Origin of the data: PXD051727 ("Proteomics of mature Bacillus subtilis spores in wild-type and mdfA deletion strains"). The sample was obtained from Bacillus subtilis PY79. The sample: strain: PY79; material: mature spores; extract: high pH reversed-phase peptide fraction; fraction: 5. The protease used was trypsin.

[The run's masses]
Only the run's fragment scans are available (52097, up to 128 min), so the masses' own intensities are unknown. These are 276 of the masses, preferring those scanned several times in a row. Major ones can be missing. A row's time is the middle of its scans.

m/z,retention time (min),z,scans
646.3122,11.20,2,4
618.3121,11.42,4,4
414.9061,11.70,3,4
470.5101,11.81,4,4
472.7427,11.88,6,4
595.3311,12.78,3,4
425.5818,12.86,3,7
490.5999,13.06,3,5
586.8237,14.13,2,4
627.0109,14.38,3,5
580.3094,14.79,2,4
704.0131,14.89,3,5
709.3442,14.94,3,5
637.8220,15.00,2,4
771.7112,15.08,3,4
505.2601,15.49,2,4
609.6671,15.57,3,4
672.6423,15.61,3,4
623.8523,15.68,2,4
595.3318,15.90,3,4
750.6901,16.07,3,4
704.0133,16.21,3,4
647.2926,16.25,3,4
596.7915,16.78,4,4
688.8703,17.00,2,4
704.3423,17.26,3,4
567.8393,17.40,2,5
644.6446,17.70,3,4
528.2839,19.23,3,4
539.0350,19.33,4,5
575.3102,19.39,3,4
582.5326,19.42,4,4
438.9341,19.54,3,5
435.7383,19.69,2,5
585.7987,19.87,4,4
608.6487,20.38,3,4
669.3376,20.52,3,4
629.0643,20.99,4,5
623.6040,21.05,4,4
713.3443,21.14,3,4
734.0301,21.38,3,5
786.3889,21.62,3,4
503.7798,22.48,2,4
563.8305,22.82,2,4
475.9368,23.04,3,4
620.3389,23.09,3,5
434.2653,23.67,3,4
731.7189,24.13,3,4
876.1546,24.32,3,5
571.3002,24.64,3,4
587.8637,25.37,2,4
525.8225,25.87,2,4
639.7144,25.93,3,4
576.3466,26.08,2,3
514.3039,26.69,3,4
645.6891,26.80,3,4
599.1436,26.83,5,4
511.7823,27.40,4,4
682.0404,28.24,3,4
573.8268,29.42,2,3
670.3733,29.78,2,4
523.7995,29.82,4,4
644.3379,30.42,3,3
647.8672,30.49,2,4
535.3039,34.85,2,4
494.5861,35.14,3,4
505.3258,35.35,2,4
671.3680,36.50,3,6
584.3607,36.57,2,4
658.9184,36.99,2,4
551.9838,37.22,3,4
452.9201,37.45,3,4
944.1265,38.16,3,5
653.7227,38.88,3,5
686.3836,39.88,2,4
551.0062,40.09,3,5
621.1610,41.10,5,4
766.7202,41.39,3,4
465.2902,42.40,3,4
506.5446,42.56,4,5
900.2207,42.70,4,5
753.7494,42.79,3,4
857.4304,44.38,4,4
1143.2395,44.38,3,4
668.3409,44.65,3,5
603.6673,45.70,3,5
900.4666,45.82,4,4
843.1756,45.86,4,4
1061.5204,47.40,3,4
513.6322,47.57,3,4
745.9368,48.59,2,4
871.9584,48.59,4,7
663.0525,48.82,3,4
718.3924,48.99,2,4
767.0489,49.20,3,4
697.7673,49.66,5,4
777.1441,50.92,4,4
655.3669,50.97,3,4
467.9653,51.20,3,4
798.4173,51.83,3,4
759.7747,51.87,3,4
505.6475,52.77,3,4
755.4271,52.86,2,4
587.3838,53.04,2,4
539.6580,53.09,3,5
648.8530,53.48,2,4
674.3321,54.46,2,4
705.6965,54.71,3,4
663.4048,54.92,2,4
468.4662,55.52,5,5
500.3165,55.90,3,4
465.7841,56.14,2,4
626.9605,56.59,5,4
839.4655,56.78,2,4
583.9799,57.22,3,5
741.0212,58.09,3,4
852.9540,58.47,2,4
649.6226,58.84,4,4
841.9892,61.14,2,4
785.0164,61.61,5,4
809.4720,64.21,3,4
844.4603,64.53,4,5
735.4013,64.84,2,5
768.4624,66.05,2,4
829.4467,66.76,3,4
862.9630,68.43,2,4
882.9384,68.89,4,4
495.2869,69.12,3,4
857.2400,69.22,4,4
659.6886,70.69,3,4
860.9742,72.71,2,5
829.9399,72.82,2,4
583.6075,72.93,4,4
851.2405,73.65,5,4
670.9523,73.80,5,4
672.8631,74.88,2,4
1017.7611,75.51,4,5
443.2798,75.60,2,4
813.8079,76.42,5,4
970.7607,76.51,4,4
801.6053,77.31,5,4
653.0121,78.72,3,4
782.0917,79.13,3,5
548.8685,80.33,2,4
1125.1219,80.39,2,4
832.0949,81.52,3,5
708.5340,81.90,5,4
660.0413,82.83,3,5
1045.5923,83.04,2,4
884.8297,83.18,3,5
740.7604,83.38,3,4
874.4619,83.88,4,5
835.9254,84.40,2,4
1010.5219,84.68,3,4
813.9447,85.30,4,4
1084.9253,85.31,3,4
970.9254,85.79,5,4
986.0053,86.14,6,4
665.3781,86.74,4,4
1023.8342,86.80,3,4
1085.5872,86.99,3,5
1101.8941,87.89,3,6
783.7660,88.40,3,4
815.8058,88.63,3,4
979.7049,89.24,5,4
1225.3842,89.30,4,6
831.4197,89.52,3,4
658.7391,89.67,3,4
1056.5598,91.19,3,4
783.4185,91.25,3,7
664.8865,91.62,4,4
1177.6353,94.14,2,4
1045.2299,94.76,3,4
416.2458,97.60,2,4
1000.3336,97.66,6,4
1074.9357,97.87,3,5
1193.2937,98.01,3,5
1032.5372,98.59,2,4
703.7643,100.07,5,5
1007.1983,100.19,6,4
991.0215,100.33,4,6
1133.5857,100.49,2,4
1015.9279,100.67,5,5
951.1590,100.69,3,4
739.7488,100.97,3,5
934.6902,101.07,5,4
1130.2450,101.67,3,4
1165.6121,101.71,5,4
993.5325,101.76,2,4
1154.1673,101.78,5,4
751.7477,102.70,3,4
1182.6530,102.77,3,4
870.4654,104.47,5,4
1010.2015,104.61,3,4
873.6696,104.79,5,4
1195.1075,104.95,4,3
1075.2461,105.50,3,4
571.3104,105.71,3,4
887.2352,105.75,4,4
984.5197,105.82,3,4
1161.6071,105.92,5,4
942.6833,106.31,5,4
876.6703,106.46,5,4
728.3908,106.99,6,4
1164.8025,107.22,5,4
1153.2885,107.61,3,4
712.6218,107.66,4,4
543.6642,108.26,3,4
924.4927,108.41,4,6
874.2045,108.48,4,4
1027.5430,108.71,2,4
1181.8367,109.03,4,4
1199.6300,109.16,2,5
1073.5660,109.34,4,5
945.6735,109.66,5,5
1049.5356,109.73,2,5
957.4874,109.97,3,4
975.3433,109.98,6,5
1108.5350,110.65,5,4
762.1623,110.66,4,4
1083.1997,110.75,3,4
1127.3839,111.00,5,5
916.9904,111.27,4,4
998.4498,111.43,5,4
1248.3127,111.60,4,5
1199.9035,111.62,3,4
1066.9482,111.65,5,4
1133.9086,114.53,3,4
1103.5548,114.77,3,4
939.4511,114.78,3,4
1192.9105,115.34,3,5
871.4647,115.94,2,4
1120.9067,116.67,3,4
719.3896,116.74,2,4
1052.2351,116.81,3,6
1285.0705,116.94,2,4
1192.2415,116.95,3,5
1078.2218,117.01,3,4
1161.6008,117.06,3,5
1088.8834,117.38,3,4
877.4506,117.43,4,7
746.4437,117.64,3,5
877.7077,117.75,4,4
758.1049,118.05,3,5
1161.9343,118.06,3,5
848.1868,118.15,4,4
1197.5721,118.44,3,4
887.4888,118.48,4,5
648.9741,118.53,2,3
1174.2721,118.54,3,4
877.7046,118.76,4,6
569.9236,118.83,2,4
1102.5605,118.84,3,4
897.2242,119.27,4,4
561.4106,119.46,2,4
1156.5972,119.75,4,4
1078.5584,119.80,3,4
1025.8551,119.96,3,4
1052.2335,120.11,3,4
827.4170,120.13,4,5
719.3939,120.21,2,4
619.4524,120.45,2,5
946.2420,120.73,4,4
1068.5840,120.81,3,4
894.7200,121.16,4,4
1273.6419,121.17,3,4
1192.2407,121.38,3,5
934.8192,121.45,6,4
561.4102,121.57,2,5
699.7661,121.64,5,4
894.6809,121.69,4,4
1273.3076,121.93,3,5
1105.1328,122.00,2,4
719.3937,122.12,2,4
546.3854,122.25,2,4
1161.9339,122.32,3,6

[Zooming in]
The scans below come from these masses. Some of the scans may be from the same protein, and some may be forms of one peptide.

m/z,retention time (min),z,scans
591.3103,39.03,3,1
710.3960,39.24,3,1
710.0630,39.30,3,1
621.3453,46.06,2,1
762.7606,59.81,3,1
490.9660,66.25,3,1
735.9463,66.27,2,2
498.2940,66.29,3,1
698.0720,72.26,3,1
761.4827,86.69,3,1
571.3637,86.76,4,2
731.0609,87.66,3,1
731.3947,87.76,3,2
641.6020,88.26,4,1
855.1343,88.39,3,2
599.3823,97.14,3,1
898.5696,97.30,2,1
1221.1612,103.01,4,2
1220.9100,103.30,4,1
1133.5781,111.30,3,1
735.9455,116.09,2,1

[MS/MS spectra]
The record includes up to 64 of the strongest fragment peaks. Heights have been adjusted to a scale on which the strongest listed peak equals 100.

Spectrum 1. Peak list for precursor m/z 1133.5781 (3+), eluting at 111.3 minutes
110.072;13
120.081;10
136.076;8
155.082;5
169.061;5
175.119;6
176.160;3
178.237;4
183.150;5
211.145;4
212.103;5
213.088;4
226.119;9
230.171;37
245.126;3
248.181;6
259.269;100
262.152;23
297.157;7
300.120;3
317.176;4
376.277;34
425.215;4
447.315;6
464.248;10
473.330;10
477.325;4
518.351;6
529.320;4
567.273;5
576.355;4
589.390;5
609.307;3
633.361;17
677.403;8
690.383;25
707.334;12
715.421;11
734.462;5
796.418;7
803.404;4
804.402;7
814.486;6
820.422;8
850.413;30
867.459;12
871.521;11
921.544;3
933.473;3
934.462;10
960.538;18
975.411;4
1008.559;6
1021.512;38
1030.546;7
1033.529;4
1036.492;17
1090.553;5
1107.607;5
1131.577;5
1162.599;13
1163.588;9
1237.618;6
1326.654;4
Matched peaks: y1 (376.277) | y2 (447.315) | y3 (518.351) | y4 (589.390) | y7 (921.544) | y8 (1008.559) | b5 (796.418) | b6 (867.459) | b8 (1131.577) | imm. F (120.081) | imm. Y (136.076) | tag ion (230.171)
Peptide candidates:
  (tmt)-FNASFAYTVDGGPLGELEYESFNAAAAK(tmt) at M+1 90%

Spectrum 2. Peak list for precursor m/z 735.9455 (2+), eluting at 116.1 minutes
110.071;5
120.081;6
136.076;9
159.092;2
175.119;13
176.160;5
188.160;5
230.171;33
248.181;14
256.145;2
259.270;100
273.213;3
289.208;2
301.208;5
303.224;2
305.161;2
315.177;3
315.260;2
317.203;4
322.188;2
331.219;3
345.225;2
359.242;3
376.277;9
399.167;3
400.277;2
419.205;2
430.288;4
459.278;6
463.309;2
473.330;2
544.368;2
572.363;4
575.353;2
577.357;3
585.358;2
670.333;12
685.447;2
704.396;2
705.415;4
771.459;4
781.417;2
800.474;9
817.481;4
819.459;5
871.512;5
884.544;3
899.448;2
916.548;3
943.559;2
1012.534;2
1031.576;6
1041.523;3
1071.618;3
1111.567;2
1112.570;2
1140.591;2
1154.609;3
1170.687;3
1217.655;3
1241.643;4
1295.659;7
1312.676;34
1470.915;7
Matched peaks: y1 (175.119) | y3 (345.225) | y9 (943.559) | y10 (1071.618) | y11 (1170.687) | b1 (301.208) | b2 (400.277) | b4 (585.358) | b6 (771.459) | b7 (884.544) | a1 (273.213) | tag ion (230.171)
Peptide candidates:
  (tmt)-AVQGVSLIEAVR 90%

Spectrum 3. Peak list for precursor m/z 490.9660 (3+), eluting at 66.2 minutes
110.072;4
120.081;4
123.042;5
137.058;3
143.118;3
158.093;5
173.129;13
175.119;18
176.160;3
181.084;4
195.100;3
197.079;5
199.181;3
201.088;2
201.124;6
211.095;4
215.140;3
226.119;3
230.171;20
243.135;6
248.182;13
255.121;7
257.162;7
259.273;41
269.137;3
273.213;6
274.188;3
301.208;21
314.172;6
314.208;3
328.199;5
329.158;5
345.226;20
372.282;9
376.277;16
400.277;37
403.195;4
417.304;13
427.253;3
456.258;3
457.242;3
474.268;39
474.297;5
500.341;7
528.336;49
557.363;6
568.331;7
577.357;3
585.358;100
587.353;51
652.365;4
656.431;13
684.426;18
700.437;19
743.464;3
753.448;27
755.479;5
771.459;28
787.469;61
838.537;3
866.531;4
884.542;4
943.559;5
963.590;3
Same neutral mass as scan 2, at another charge, but 50 min earlier. Shared peaks include scan 2's b1, b2, b4, b6, b7, y1, y3 and y9.
Matched peaks: y1 (175.119) | y2 (274.188) | y3 (345.226) | y4 (474.268) | y5 (587.353) | y6 (700.437) | y7 (787.469) | y9 (943.559) | b1 (301.208) | b2 (400.277) | b3 (528.336) | b4 (585.358) | b5 (684.426) | b6 (771.459) | b7 (884.542) | y1-NH3 (158.093) | y2-NH3 (257.162) | y3-NH3 (328.199) | y4-H2O (456.258) | y4-NH3 (457.242) | b4-NH3 (568.331) | b6-H2O (753.448) | b7-H2O (866.531) | a1 (273.213) | a2 (372.282) | a3 (500.341) | a4 (557.363) | a5 (656.431) | a6 (743.464) | internal SL-CO (173.129) | internal EA (201.088) | internal SL (201.124) | internal IE-CO (215.140) | internal IE (243.135) | internal IEA (314.172) | internal SLI (314.208) | internal LIEA (427.253) | tag ion (230.171)
Peptide candidates:
  (tmt)-AVQGVSLIEAVR 99%

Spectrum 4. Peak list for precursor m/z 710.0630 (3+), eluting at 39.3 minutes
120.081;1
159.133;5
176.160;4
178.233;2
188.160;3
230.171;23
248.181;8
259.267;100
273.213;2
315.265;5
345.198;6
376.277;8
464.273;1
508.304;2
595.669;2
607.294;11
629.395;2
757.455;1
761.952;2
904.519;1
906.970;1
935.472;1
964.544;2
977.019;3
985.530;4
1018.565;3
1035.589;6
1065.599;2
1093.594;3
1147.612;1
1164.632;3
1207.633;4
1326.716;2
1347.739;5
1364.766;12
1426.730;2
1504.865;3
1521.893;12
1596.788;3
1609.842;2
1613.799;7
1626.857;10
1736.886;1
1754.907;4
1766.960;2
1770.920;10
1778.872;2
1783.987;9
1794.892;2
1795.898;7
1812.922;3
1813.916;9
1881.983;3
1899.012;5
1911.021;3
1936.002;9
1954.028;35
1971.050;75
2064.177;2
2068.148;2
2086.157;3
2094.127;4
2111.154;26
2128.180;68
Matched peaks: y1 (376.277) | y6 (1035.589) | y7 (1164.632) | y8 (1521.893) | y10 (1783.987) | b1 (345.198) | b3 (607.294) | b4 (964.544) | b5 (1093.594) | b6 (1207.633) | y3-NH3 (629.395) | y4-NH3 (757.455) | y5-NH3 (904.519) | y6-NH3 (1018.565) | y7-NH3 (1147.612) | y8-NH3 (1504.865) | y10-NH3 (1766.960) | a2 (464.273) | a5 (1065.599) | prec (2128.180) | imm. F (120.081) | tag ion (230.171)
Peptide candidates:
  (tmt)-DFDK(tmt)ENFQNRK(tmt) 90%

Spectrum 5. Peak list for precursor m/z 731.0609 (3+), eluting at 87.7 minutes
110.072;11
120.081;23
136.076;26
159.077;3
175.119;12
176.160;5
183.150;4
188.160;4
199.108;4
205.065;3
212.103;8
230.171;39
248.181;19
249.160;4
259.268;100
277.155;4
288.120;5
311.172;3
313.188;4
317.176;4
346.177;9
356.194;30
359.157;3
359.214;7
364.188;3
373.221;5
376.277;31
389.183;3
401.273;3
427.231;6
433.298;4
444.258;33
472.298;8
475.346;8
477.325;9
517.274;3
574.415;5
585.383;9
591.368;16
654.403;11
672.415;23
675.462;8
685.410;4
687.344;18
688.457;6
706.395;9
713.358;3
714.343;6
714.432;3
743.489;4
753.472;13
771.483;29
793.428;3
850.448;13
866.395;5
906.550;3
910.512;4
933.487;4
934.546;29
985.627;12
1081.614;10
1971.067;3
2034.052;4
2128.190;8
Matched peaks: y1 (376.277) | y2 (477.325) | y3 (591.368) | y4 (706.395) | y5 (793.428) | y6 (850.448) | b1 (359.214) | b2 (472.298) | b3 (585.383) | b4 (672.415) | b5 (771.483) | b6 (934.546) | b7 (1081.614) | y7-CH4SO (933.487) | b4-H2O (654.403) | b5-H2O (753.472) | a5 (743.489) | a6 (906.550) | imm. F (120.081) | imm. Y (136.076) | tag ion (230.171)
Peptide candidates:
  (tmt)-ELLSVYFIM(ox)GSN(deam)NTK(tmt) 98%

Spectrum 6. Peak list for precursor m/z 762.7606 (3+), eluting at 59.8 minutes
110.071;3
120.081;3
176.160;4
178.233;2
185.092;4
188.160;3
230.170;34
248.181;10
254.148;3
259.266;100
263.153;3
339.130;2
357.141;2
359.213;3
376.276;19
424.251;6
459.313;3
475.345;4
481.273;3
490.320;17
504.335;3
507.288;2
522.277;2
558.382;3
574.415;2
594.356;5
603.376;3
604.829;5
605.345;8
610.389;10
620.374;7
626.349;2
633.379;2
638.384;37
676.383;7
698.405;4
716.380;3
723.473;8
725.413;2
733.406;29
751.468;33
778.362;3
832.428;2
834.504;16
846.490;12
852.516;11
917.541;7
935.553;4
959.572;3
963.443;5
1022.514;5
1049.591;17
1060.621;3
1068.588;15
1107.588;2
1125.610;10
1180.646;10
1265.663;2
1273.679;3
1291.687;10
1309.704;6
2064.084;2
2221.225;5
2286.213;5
Matched peaks: y1 (376.276) | y2 (490.320) | y3 (605.345) | y4 (676.383) | y5 (733.406) | y6 (846.490) | y7 (959.572) | y8 (1060.621) | b2 (424.251) | b3^2 (263.153) | b4 (638.384) | b5 (751.468) | b6 (852.516) | b8 (1068.588) | b9 (1125.610) | y5-NH3 (716.380) | b3-H2O (507.288) | b3-H2O^2 (254.148) | b4-H2O (620.374) | b6-H2O (834.504) | b7-H2O (935.553) | b10-H2O^2 (604.829) | b11-H2O (1309.704) | a4 (610.389) | a5 (723.473) | imm. H (110.071) | tag ion (230.170)
Peptide candidates:
  (tmt)-GHTLITTDGTTLLGADNK(tmt) 99%

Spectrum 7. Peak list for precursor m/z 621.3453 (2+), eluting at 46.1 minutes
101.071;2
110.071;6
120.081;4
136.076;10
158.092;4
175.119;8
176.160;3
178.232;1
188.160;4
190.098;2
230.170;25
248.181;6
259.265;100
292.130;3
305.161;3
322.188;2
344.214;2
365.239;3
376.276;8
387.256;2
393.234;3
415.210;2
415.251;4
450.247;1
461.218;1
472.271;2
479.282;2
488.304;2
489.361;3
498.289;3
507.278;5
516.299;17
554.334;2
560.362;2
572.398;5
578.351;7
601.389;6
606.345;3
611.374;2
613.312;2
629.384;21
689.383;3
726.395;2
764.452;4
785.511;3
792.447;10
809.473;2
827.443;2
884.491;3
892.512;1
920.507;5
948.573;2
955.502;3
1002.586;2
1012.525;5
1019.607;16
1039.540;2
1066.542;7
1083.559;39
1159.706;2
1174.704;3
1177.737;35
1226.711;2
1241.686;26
Matched peaks: y1 (175.119) | y2 (322.188) | y3 (450.247) | y4 (613.312) | y5 (726.395) | y6 (827.443) | y8 (955.502) | b2 (344.214) | b3 (415.251) | b4 (516.299) | b5 (629.384) | b6 (792.447) | b7 (920.507) | y1-NH3 (158.092) | y2-NH3 (305.161) | b4-H2O (498.289) | b5-H2O (611.374) | a3 (387.256) | a4 (488.304) | a5 (601.389) | a6 (764.452) | a7 (892.512) | prec (1241.686) | imm. Q (101.071) | imm. F (120.081) | imm. Y (136.076) | tag ion (230.170)
Peptide candidates:
  (tmt)-GGATLYQFR 99%

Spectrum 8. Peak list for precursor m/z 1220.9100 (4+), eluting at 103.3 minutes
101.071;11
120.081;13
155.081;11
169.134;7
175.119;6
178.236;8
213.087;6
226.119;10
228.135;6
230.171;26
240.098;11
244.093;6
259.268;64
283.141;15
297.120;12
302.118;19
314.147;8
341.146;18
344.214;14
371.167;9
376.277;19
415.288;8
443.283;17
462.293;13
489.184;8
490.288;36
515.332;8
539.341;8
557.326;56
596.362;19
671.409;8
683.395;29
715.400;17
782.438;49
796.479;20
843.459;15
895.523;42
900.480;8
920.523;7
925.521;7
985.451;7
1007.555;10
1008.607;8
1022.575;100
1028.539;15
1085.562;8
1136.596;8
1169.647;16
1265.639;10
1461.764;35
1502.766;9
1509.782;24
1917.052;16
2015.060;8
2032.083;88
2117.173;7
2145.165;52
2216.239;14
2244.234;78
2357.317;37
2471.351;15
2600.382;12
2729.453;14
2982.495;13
Matched peaks: y1 (376.277) | y2 (539.341) | y3 (596.362) | y4 (683.395) | y5 (796.479) | y6 (925.521) | y7 (1022.575) | y8 (1169.647) | y11 (1509.782) | b1 (344.214) | b2 (443.283) | b3 (557.326) | b5 (782.438) | b6 (895.523) | b7 (1008.607) | b11 (1502.766) | b13 (1917.052) | b14 (2032.083) | b15 (2145.165) | b16 (2244.234) | b17 (2357.317) | b18 (2471.351) | b14-NH3 (2015.060) | a2 (415.288) | a15 (2117.173) | a16 (2216.239) | internal PD (213.087) | internal PQ (226.119) | internal LN (228.135) | internal NE (244.093) | internal PDQ (341.146) | imm. Q (101.071) | imm. F (120.081) | tag ion (230.171)
Peptide candidates:
  (tmt)-NVNPQIIESYDGK(tmt)DIVLNEQLQVTLSPDQFPELSGYK(tmt) at M+2 85%
  (tmt)-NVNPQIIESYDGK(tmt)DIVLNEQ(deam)LQVTLSPDQFPELSGYK(tmt) at M+1 5%

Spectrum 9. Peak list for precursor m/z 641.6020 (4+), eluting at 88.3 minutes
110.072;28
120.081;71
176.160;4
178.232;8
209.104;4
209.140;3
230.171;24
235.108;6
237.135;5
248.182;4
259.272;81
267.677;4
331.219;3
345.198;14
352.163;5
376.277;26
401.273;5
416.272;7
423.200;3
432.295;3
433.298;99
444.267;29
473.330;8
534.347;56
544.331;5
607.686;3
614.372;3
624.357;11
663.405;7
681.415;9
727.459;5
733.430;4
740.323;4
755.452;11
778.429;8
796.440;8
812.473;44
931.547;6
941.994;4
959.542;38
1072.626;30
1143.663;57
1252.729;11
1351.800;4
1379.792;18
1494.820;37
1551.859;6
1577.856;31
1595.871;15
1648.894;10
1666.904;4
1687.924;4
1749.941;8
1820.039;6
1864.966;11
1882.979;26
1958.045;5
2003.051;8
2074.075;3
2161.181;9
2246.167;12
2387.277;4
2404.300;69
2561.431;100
Matched peaks: y1 (376.277) | y2 (433.298) | y3 (534.347) | y3^2 (267.677) | y4 (681.415) | y5 (796.440) | b1 (345.198) | b2 (444.267) | b5 (755.452) | b6 (812.473) | b7 (959.542) | b8 (1072.626) | b9 (1143.663) | b11 (1379.792) | b12 (1494.820) | b13 (1595.871) | b14 (1666.904) | b16 (1882.979) | b16^2 (941.994) | y4-H2O (663.405) | y5-H2O (778.429) | b4-H2O (624.357) | b13-H2O (1577.856) | b14-H2O (1648.894) | b15-H2O (1749.941) | b16-H2O (1864.966) | a2 (416.272) | a5 (727.459) | a7 (931.547) | a11 (1351.800) | internal AH (209.104) | internal HV-CO (209.140) | internal HV (237.135) | internal HVD (352.163) | internal AHVD (423.200) | imm. H (110.072) | imm. F (120.081) | tag ion (230.171)
Peptide candidates:
  (tmt)-DVPTIGFLAHVDTATDFTGK(tmt) 99%

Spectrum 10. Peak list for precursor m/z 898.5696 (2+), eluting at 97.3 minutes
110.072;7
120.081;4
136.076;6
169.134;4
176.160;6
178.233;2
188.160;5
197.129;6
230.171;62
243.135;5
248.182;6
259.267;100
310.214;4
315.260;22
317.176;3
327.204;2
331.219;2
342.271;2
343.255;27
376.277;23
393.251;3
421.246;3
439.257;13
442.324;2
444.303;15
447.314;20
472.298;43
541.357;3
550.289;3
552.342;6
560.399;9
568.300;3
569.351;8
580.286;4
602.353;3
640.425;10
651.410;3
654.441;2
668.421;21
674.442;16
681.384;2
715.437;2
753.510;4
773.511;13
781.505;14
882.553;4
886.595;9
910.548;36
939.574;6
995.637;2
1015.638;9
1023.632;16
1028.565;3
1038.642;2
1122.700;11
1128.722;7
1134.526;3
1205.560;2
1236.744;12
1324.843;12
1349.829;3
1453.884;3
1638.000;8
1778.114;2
Matched peaks: y1 (376.277) | y2 (447.314) | y3 (560.399) | y4 (674.442) | y5 (773.511) | y6 (886.595) | y7 (1015.638) | y8 (1128.722) | y10 (1324.843) | y11 (1453.884) | b1 (343.255) | b2 (472.298) | b3 (569.351) | b4 (668.421) | b5 (781.505) | b6 (910.548) | b7 (1023.632) | b8 (1122.700) | b9 (1236.744) | b10 (1349.829) | a1 (315.260) | a2 (444.303) | a3 (541.357) | a4 (640.425) | a5 (753.510) | a6 (882.553) | a7 (995.637) | internal PV-CO (169.134) | internal PV (197.129) | internal IE (243.135) | internal PVI (310.214) | internal IVN (327.204) | internal EPVI (439.257) | internal PVIEI (552.342) | internal PVIEIV (651.410) | tag ion (230.171)
Peptide candidates:
  (tmt)-IEPVIEIVNIAK(tmt) 99%

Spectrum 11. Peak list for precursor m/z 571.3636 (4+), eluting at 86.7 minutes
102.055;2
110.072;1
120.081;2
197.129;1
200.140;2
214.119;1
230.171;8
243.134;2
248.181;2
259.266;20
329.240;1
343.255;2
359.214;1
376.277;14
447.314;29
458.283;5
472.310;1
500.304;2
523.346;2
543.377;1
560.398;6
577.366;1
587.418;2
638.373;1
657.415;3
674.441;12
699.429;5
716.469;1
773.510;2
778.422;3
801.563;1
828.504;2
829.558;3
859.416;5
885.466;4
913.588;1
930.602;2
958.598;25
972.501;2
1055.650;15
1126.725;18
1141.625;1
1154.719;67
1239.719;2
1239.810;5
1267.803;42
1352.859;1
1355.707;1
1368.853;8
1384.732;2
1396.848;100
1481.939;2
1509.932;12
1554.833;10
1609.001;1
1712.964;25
Compared with scan 10, this peptide measures about 486.30 Da heavier. The peaks in common include that scan's y1, y2, y3, y4 and y5. Shifted by that mass: scan 10's b1 to 829.558 (b3 here), b2 to 958.598 (b4 here), b3 to 1055.650 (b5 here), b4 to 1154.719 (b6 here), b5 to 1267.803 (b7 here).
Matched peaks: y1 (376.277) | y2 (447.314) | y3 (560.398) | y4 (674.441) | y5 (773.510) | b1 (359.214) | b2 (716.469) | b3 (829.558) | b4 (958.598) | b5 (1055.650) | b6 (1154.719) | b7 (1267.803) | b8 (1396.848) | b9 (1509.932) | b10 (1609.001) | y3-NH3 (543.377) | y4-NH3 (657.415) | a3 (801.563) | a4 (930.602) | a6 (1126.725) | a7 (1239.810) | a8 (1368.853) | a9 (1481.939) | internal PV (197.129) | internal VN (214.119) | internal IE (243.134) | imm. E (102.055) | tag ion (230.171)
Peptide candidates:
  (tmt)-EK(tmt)IEPVIEIVNIAK(tmt) 99%

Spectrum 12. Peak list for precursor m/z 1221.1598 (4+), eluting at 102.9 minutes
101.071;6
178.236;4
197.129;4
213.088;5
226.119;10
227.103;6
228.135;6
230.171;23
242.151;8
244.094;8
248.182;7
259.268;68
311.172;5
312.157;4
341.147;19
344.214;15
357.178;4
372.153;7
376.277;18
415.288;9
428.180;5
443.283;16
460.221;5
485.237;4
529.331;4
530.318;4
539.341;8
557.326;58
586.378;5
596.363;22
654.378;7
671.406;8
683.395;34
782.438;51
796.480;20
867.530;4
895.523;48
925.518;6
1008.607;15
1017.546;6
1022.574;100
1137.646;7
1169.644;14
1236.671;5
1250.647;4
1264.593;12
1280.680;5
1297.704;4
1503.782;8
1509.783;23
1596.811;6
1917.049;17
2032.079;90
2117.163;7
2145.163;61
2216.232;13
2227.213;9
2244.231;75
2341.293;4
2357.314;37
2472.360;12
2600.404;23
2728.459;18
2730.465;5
Matched peaks: y1 (376.277) | y2 (539.341) | y3 (596.363) | y4 (683.395) | y5 (796.480) | y6 (925.518) | y7 (1022.574) | y8 (1169.644) | y9 (1297.704) | y11 (1509.783) | y12 (1596.811) | b1 (344.214) | b2 (443.283) | b3 (557.326) | b4 (654.378) | b5 (782.438) | b6 (895.523) | b7 (1008.607) | b8 (1137.646) | b13 (1917.049) | b14 (2032.079) | b15 (2145.163) | b16 (2244.231) | b17 (2357.314) | b19 (2600.404) | b20 (2728.459) | y9-NH3 (1280.680) | b16-NH3 (2227.213) | a2 (415.288) | a3 (529.331) | a6 (867.530) | a15 (2117.163) | a16 (2216.232) | internal PD (213.088) | internal PQ (226.119) | internal PE (227.103) | internal LN (228.135) | internal QI (242.151) | internal NE (244.094) | internal VNP (311.172) | internal PDQ (341.147) | internal LNE (357.178) | internal NEQ (372.153) | internal SPDQ (428.180) | internal LNEQ (485.237) | internal DGK(tmt) (530.318) | internal K(tmt)DI (586.378) | imm. Q (101.071) | tag ion (230.171)
Peptide candidates:
  (tmt)-NVNPQIIESYDGK(tmt)DIVLNEQLQVTLSPDQFPELSGYK(tmt) at M+3 95%

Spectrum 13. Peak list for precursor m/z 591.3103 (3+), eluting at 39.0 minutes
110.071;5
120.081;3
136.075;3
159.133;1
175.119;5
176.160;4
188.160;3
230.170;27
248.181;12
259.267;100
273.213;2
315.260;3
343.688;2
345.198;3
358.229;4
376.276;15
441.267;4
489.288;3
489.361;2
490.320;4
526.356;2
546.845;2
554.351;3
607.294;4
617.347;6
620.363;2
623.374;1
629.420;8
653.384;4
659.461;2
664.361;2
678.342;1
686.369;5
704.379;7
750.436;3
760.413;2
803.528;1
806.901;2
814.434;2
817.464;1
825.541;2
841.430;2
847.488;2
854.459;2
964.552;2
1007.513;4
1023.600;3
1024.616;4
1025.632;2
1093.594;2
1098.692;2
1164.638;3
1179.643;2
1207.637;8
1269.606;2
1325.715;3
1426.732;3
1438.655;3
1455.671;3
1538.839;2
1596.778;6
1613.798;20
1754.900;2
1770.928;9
Matched peaks: y1 (175.119) | y7 (1164.638) | y9 (1426.732) | b1 (345.198) | b3 (607.294) | b4 (964.552) | b5 (1093.594) | b6 (1207.637) | a6 (1179.643) | prec (1770.928) | imm. F (120.081) | tag ion (230.170)
Peptide candidates:
  (tmt)-DFDK(tmt)ENFQNR at M+1 75%

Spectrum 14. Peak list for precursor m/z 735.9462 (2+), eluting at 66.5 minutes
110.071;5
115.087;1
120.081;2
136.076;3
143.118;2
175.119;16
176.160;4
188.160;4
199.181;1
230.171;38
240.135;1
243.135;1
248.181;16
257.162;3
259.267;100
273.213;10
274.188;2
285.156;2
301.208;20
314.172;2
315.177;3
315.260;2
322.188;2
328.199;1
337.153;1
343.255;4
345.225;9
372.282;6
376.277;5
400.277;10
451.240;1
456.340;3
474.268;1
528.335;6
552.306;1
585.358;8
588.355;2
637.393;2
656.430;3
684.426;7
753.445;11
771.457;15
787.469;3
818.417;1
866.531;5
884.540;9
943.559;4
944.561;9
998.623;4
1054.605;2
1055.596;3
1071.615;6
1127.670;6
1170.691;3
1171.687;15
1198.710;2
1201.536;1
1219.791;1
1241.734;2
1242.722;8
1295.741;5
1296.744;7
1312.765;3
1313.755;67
Same precursor as scan 2, but 50 min earlier. Shared peaks include that scan's b4, b6, b7, y1, y3, y9, y10 and y11.
Matched peaks: y1 (175.119) | y2 (274.188) | y3 (345.225) | y4 (474.268) | y7 (787.469) | y9 (943.559) | y10 (1071.615) | y11 (1170.691) | b1 (301.208) | b2 (400.277) | b3 (528.335) | b4 (585.358) | b5 (684.426) | b6 (771.457) | b7 (884.540) | y2-NH3 (257.162) | y3-NH3 (328.199) | b6-H2O (753.445) | b7-H2O (866.531) | a1 (273.213) | a2 (372.282) | a5 (656.430) | internal VQG (285.156) | internal IEA (314.172) | tag ion (230.171)
Peptide candidates:
  (tmt)-AVQGVSLIEAVR 99%

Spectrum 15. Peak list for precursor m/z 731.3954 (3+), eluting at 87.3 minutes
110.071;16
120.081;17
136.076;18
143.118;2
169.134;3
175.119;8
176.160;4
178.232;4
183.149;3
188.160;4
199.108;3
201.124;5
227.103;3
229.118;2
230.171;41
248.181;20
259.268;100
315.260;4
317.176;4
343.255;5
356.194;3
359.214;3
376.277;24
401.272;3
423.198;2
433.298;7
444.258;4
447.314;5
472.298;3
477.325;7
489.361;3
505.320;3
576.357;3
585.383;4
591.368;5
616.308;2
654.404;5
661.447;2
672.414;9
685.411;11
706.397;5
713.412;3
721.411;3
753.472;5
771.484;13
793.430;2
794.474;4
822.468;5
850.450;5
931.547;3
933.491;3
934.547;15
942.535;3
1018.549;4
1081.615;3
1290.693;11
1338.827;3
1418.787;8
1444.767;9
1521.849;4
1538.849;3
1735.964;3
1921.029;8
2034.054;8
Matched peaks: y1 (376.277) | y2 (477.325) | y3 (591.368) | y4 (706.397) | y5 (793.430) | y6 (850.450) | b1 (359.214) | b2 (472.298) | b3 (585.383) | b4 (672.414) | b5 (771.484) | b6 (934.547) | b7 (1081.615) | y7-CH4SO (933.491) | b4-H2O (654.404) | b5-H2O (753.472) | imm. F (120.081) | imm. Y (136.076) | tag ion (230.171)
Peptide candidates:
  (tmt)-ELLSVYFIM(ox)GSN(deam)NTK(tmt) at M+1 90%

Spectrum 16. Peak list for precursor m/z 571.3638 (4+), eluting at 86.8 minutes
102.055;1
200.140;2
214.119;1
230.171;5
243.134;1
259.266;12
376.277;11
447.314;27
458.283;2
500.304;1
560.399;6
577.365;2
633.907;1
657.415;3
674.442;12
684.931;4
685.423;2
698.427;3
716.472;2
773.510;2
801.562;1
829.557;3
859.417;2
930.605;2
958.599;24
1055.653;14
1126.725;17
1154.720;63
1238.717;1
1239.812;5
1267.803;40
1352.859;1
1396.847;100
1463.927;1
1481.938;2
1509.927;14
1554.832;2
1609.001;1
The same precursor as scan 11 and at about the same time. Shared peaks include that scan's b8, b9, b10, y1, y2, y3, y4 and y5.
Matched peaks: y1 (376.277) | y2 (447.314) | y3 (560.399) | y4 (674.442) | y5 (773.510) | b2 (716.472) | b3 (829.557) | b4 (958.599) | b5 (1055.653) | b6 (1154.720) | b7 (1267.803) | b8 (1396.847) | b9 (1509.927) | b10 (1609.001) | y4-NH3 (657.415) | a3 (801.562) | a4 (930.605) | a6 (1126.725) | a7 (1239.812) | a9 (1481.938) | internal VN (214.119) | internal IE (243.134) | imm. E (102.055) | tag ion (230.171)
Peptide candidates:
  (tmt)-EK(tmt)IEPVIEIVNIAK(tmt) 99%

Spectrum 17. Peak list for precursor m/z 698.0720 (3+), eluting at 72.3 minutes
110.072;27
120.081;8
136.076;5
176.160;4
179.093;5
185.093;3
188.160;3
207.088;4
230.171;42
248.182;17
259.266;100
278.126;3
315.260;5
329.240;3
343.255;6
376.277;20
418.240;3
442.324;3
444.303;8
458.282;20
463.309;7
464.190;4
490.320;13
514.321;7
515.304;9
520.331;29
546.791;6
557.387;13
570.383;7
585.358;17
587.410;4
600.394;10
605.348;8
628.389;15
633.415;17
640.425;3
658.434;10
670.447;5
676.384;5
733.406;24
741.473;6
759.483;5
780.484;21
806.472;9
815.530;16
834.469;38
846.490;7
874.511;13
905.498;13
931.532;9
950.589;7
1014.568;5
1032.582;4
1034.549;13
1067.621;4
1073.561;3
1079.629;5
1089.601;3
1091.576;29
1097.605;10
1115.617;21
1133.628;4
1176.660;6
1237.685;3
Compared with scan 6, the neutral mass is about 194.07 Da lighter. The peaks in common include that scan's y1, y2, y3, y4, y5 and y6. Moved by the same mass: that scan's b8 to 874.511 (b6 here), b9 to 931.532 (b7 here).
Matched peaks: y1 (376.277) | y2 (490.320) | y3 (605.348) | y4 (676.384) | y5 (733.406) | y6 (846.490) | b2 (444.303) | b3 (557.387) | b4 (658.434) | b5 (759.483) | b6 (874.511) | b7 (931.532) | b8 (1032.582) | b9 (1133.628) | b4-H2O (640.425) | b5-H2O (741.473) | b8-H2O (1014.568) | b9-H2O (1115.617) | tag ion (230.171)
Peptide candidates:
  (tmt)-TLITTDGTTLLGADNK(tmt) 99%

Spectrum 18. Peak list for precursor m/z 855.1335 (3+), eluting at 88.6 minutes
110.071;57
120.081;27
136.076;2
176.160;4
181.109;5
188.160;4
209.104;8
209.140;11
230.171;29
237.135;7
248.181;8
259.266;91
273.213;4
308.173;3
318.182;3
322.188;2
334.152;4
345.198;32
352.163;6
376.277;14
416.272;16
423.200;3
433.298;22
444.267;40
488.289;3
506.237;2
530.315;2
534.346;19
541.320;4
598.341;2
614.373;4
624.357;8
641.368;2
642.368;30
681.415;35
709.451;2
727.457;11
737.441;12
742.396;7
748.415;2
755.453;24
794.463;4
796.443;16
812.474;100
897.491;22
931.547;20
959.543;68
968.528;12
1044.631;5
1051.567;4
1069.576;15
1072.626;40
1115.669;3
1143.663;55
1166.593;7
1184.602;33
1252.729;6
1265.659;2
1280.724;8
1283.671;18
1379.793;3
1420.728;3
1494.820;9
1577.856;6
Same neutral mass as scan 9, at another charge and at about the same time. Recurring here: scan 9's b9, b11, b12, y1, y2, y3, y4 and y5.
Matched peaks: y1 (376.277) | y2 (433.298) | y3 (534.346) | y4 (681.415) | y5 (796.443) | y6 (897.491) | y7 (968.528) | y8 (1069.576) | y9 (1184.602) | y10 (1283.671) | y11 (1420.728) | b1 (345.198) | b2 (444.267) | b3 (541.320) | b4 (642.368) | b5 (755.453) | b6 (812.474) | b7 (959.543) | b8 (1072.626) | b9 (1143.663) | b10 (1280.724) | b11 (1379.793) | b12 (1494.820) | y8-H2O (1051.567) | y9-H2O (1166.593) | y10-H2O (1265.659) | b4-H2O (624.357) | b5-H2O (737.441) | b6-H2O (794.463) | b13-H2O (1577.856) | a2 (416.272) | a4 (614.373) | a5 (727.457) | a7 (931.547) | a8 (1044.631) | a9 (1115.669) | a10 (1252.729) | internal AH-CO (181.109) | internal AH (209.104) | internal HV-CO (209.140) | internal HV (237.135) | internal AHV (308.173) | internal IGF (318.182) | internal LAH (322.188) | internal HVD (352.163) | internal AHVD (423.200) | imm. H (110.071) | imm. F (120.081) | tag ion (230.171)
Peptide candidates:
  (tmt)-DVPTIGFLAHVDTATDFTGK(tmt) 99%

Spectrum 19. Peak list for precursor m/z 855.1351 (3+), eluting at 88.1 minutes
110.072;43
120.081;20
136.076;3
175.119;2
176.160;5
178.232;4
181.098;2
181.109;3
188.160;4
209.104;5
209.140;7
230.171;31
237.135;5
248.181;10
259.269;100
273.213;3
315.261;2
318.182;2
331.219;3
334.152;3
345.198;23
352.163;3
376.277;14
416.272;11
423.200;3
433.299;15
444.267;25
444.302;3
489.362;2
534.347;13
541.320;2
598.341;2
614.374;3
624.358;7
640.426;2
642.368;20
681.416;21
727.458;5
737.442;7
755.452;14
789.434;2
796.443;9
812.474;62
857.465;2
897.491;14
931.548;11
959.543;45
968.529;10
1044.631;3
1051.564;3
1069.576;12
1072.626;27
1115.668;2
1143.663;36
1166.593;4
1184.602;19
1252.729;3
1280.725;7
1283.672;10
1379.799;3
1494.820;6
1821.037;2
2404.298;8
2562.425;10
Same neutral mass as scan 9, in a different charge state and at about the same time. The peaks in common include that scan's b9, b11, b12, y1, y2, y3, y4 and y5.
Matched peaks: y1 (376.277) | y2 (433.299) | y3 (534.347) | y4 (681.416) | y5 (796.443) | y6 (897.491) | y7 (968.529) | y8 (1069.576) | y9 (1184.602) | y10 (1283.672) | b1 (345.198) | b2 (444.267) | b3 (541.320) | b4 (642.368) | b5 (755.452) | b6 (812.474) | b7 (959.543) | b8 (1072.626) | b9 (1143.663) | b10 (1280.725) | b11 (1379.799) | b12 (1494.820) | y8-H2O (1051.564) | y9-H2O (1166.593) | b4-H2O (624.358) | b5-H2O (737.442) | b13-H2O^2 (789.434) | a2 (416.272) | a4 (614.374) | a5 (727.458) | a7 (931.548) | a8 (1044.631) | a9 (1115.668) | a10 (1252.729) | internal AH-CO (181.109) | internal AH (209.104) | internal HV-CO (209.140) | internal HV (237.135) | internal IGF (318.182) | internal HVD (352.163) | internal AHVD (423.200) | imm. H (110.072) | imm. F (120.081) | tag ion (230.171)
Peptide candidates:
  (tmt)-DVPTIGFLAHVDTATDFTGK(tmt) 99%

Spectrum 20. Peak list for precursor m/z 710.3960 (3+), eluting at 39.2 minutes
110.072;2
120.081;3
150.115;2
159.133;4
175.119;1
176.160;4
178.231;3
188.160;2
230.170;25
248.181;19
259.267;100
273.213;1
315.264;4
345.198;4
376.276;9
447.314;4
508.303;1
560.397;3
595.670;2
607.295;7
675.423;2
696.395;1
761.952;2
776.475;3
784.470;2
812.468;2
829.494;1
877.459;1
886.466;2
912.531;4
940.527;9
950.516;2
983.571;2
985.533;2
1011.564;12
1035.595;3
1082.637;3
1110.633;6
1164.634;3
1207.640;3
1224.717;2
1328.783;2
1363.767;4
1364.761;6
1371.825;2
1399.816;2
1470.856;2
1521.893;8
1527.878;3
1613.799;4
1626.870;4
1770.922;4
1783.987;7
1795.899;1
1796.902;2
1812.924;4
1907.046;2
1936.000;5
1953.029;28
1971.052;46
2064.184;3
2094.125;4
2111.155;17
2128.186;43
Matched peaks: y1 (376.276) | y6 (1035.595) | y7 (1164.634) | y8 (1521.893) | y10 (1783.987) | b1 (345.198) | b3 (607.295) | b6 (1207.640) | prec (2128.186) | imm. F (120.081) | tag ion (230.170)
Peptide candidates:
  (tmt)-DFDK(tmt)ENFQNRK(tmt) at M+1 75%

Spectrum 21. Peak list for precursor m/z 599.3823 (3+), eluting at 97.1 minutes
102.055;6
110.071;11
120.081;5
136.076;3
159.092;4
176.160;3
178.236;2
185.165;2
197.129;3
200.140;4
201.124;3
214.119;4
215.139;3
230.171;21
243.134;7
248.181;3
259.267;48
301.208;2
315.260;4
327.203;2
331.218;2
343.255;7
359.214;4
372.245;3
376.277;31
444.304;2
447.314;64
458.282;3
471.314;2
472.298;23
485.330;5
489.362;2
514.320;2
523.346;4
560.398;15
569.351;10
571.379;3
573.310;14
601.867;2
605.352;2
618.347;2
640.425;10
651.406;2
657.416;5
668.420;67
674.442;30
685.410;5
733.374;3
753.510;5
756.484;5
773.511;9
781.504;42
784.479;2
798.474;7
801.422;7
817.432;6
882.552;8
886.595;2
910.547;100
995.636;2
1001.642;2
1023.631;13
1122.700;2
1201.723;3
The same neutral mass as scan 10, in a different charge state and at about the same time. The peaks in common include that scan's b7, b8, y1, y2, y3, y4, y5 and y6.
Matched peaks: y1 (376.277) | y2 (447.314) | y3 (560.398) | y4 (674.442) | y5 (773.511) | y6 (886.595) | b1 (343.255) | b2 (472.298) | b3 (569.351) | b4 (668.420) | b5 (781.504) | b6 (910.547) | b7 (1023.631) | b8 (1122.700) | y4-NH3 (657.416) | y5-NH3 (756.484) | a1 (315.260) | a2 (444.304) | a4 (640.425) | a5 (753.510) | a6 (882.552) | a7 (995.636) | internal PV (197.129) | internal VN (214.119) | internal IE-CO (215.139) | internal IE (243.134) | internal IVN (327.203) | internal PVIEIV (651.406) | imm. E (102.055) | tag ion (230.171)
Peptide candidates:
  (tmt)-IEPVIEIVNIAK(tmt) 99%

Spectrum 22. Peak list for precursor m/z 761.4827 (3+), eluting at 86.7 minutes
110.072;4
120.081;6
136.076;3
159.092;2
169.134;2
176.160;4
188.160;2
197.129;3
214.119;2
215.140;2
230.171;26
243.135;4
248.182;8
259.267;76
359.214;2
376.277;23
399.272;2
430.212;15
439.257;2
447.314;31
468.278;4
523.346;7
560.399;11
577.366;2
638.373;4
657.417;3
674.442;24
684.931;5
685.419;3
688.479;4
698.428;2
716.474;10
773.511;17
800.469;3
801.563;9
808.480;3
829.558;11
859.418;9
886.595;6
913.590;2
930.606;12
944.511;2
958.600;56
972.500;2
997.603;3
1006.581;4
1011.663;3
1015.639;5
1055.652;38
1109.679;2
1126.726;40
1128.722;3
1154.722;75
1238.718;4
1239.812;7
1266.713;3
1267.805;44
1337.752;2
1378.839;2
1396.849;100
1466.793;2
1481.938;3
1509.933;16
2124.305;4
Same neutral mass as scan 16, at another charge and at about the same time. Shared peaks include scan 16's b7, b8, b9, y1, y2, y3, y4 and y5.
Matched peaks: y1 (376.277) | y2 (447.314) | y3 (560.399) | y4 (674.442) | y5 (773.511) | y6 (886.595) | y7 (1015.639) | y8 (1128.722) | b1 (359.214) | b2 (716.474) | b3 (829.558) | b4 (958.600) | b5 (1055.652) | b6 (1154.722) | b7 (1267.805) | b8 (1396.849) | b9 (1509.933) | y4-NH3 (657.417) | b8-H2O (1378.839) | a2 (688.479) | a3 (801.563) | a4 (930.606) | a6 (1126.726) | a7 (1239.812) | a9 (1481.938) | internal PV-CO (169.134) | internal PV (197.129) | internal VN (214.119) | internal IE-CO (215.140) | internal IE (243.135) | internal IEPV (439.257) | tag ion (230.171)
Peptide candidates:
  (tmt)-EK(tmt)IEPVIEIVNIAK(tmt) 99%

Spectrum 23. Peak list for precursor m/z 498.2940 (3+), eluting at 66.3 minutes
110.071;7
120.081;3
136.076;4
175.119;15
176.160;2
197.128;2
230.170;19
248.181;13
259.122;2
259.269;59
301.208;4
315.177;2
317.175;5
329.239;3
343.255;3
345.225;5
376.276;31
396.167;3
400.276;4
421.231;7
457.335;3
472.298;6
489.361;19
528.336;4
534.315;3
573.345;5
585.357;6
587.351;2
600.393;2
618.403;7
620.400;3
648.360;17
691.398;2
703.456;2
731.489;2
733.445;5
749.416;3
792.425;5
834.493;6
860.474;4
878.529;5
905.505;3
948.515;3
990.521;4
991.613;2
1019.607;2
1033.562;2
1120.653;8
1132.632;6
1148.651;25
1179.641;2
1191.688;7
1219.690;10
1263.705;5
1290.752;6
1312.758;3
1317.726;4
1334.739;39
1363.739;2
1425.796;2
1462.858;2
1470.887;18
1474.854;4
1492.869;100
Matched peaks: none made
Peptide candidates: none found

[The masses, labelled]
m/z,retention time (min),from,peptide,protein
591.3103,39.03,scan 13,(tmt)-DFDK(tmt)ENFQNR at M+1 (uncertain),"pepT, if the peptide is right"
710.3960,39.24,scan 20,(tmt)-DFDK(tmt)ENFQNRK(tmt) at M+1 (uncertain),"pepT, if the peptide is right"
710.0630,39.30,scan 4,(tmt)-DFDK(tmt)ENFQNRK(tmt),pepT
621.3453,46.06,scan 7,(tmt)-GGATLYQFR,thiE
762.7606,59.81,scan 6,(tmt)-GHTLITTDGTTLLGADNK(tmt),pepT
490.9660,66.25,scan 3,(tmt)-AVQGVSLIEAVR,thiE
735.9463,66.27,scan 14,(tmt)-AVQGVSLIEAVR,thiE
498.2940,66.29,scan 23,unknown,-
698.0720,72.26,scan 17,(tmt)-TLITTDGTTLLGADNK(tmt),pepT
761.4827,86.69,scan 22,(tmt)-EK(tmt)IEPVIEIVNIAK(tmt),pepT
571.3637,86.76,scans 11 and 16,(tmt)-EK(tmt)IEPVIEIVNIAK(tmt),pepT
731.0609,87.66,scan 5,(tmt)-ELLSVYFIM(ox)GSN(deam)NTK(tmt),thiE
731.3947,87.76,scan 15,(tmt)-ELLSVYFIM(ox)GSN(deam)NTK(tmt) at M+1,thiE
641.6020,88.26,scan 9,(tmt)-DVPTIGFLAHVDTATDFTGK(tmt),pepT
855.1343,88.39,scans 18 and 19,(tmt)-DVPTIGFLAHVDTATDFTGK(tmt),pepT
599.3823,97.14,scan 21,(tmt)-IEPVIEIVNIAK(tmt),pepT
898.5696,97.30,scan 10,(tmt)-IEPVIEIVNIAK(tmt),pepT
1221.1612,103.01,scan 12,(tmt)-NVNPQIIESYDGK(tmt)DIVLNEQLQVTLSPDQFPELSGYK(tmt) at M+3,pepT
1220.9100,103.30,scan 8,(tmt)-NVNPQIIESYDGK(tmt)DIVLNEQLQVTLSPDQFPELSGYK(tmt) at M+2,pepT
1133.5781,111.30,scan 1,(tmt)-FNASFAYTVDGGPLGELEYESFNAAAAK(tmt) at M+1,pepT
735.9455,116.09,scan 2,(tmt)-AVQGVSLIEAVR,thiE

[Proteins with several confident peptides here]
- Scans 1, 4, 6, 8, 9, 10, 11, 12, 16, 17, 18, 19, 21 and 22: 8 peptides of Peptidase T (pepT, P55179). These scans cover residues 70-144, 190-217, 284-294 and 326-339 of its 410 residues. Scans 13 and 20 may belong here too.
- Scans 2, 3, 5, 7, 14 and 15: 3 peptides of Thiamine-phosphate synthase (thiE, P39594). These scans cover residues 11-25, 38-46 and 151-162 of its 222 residues.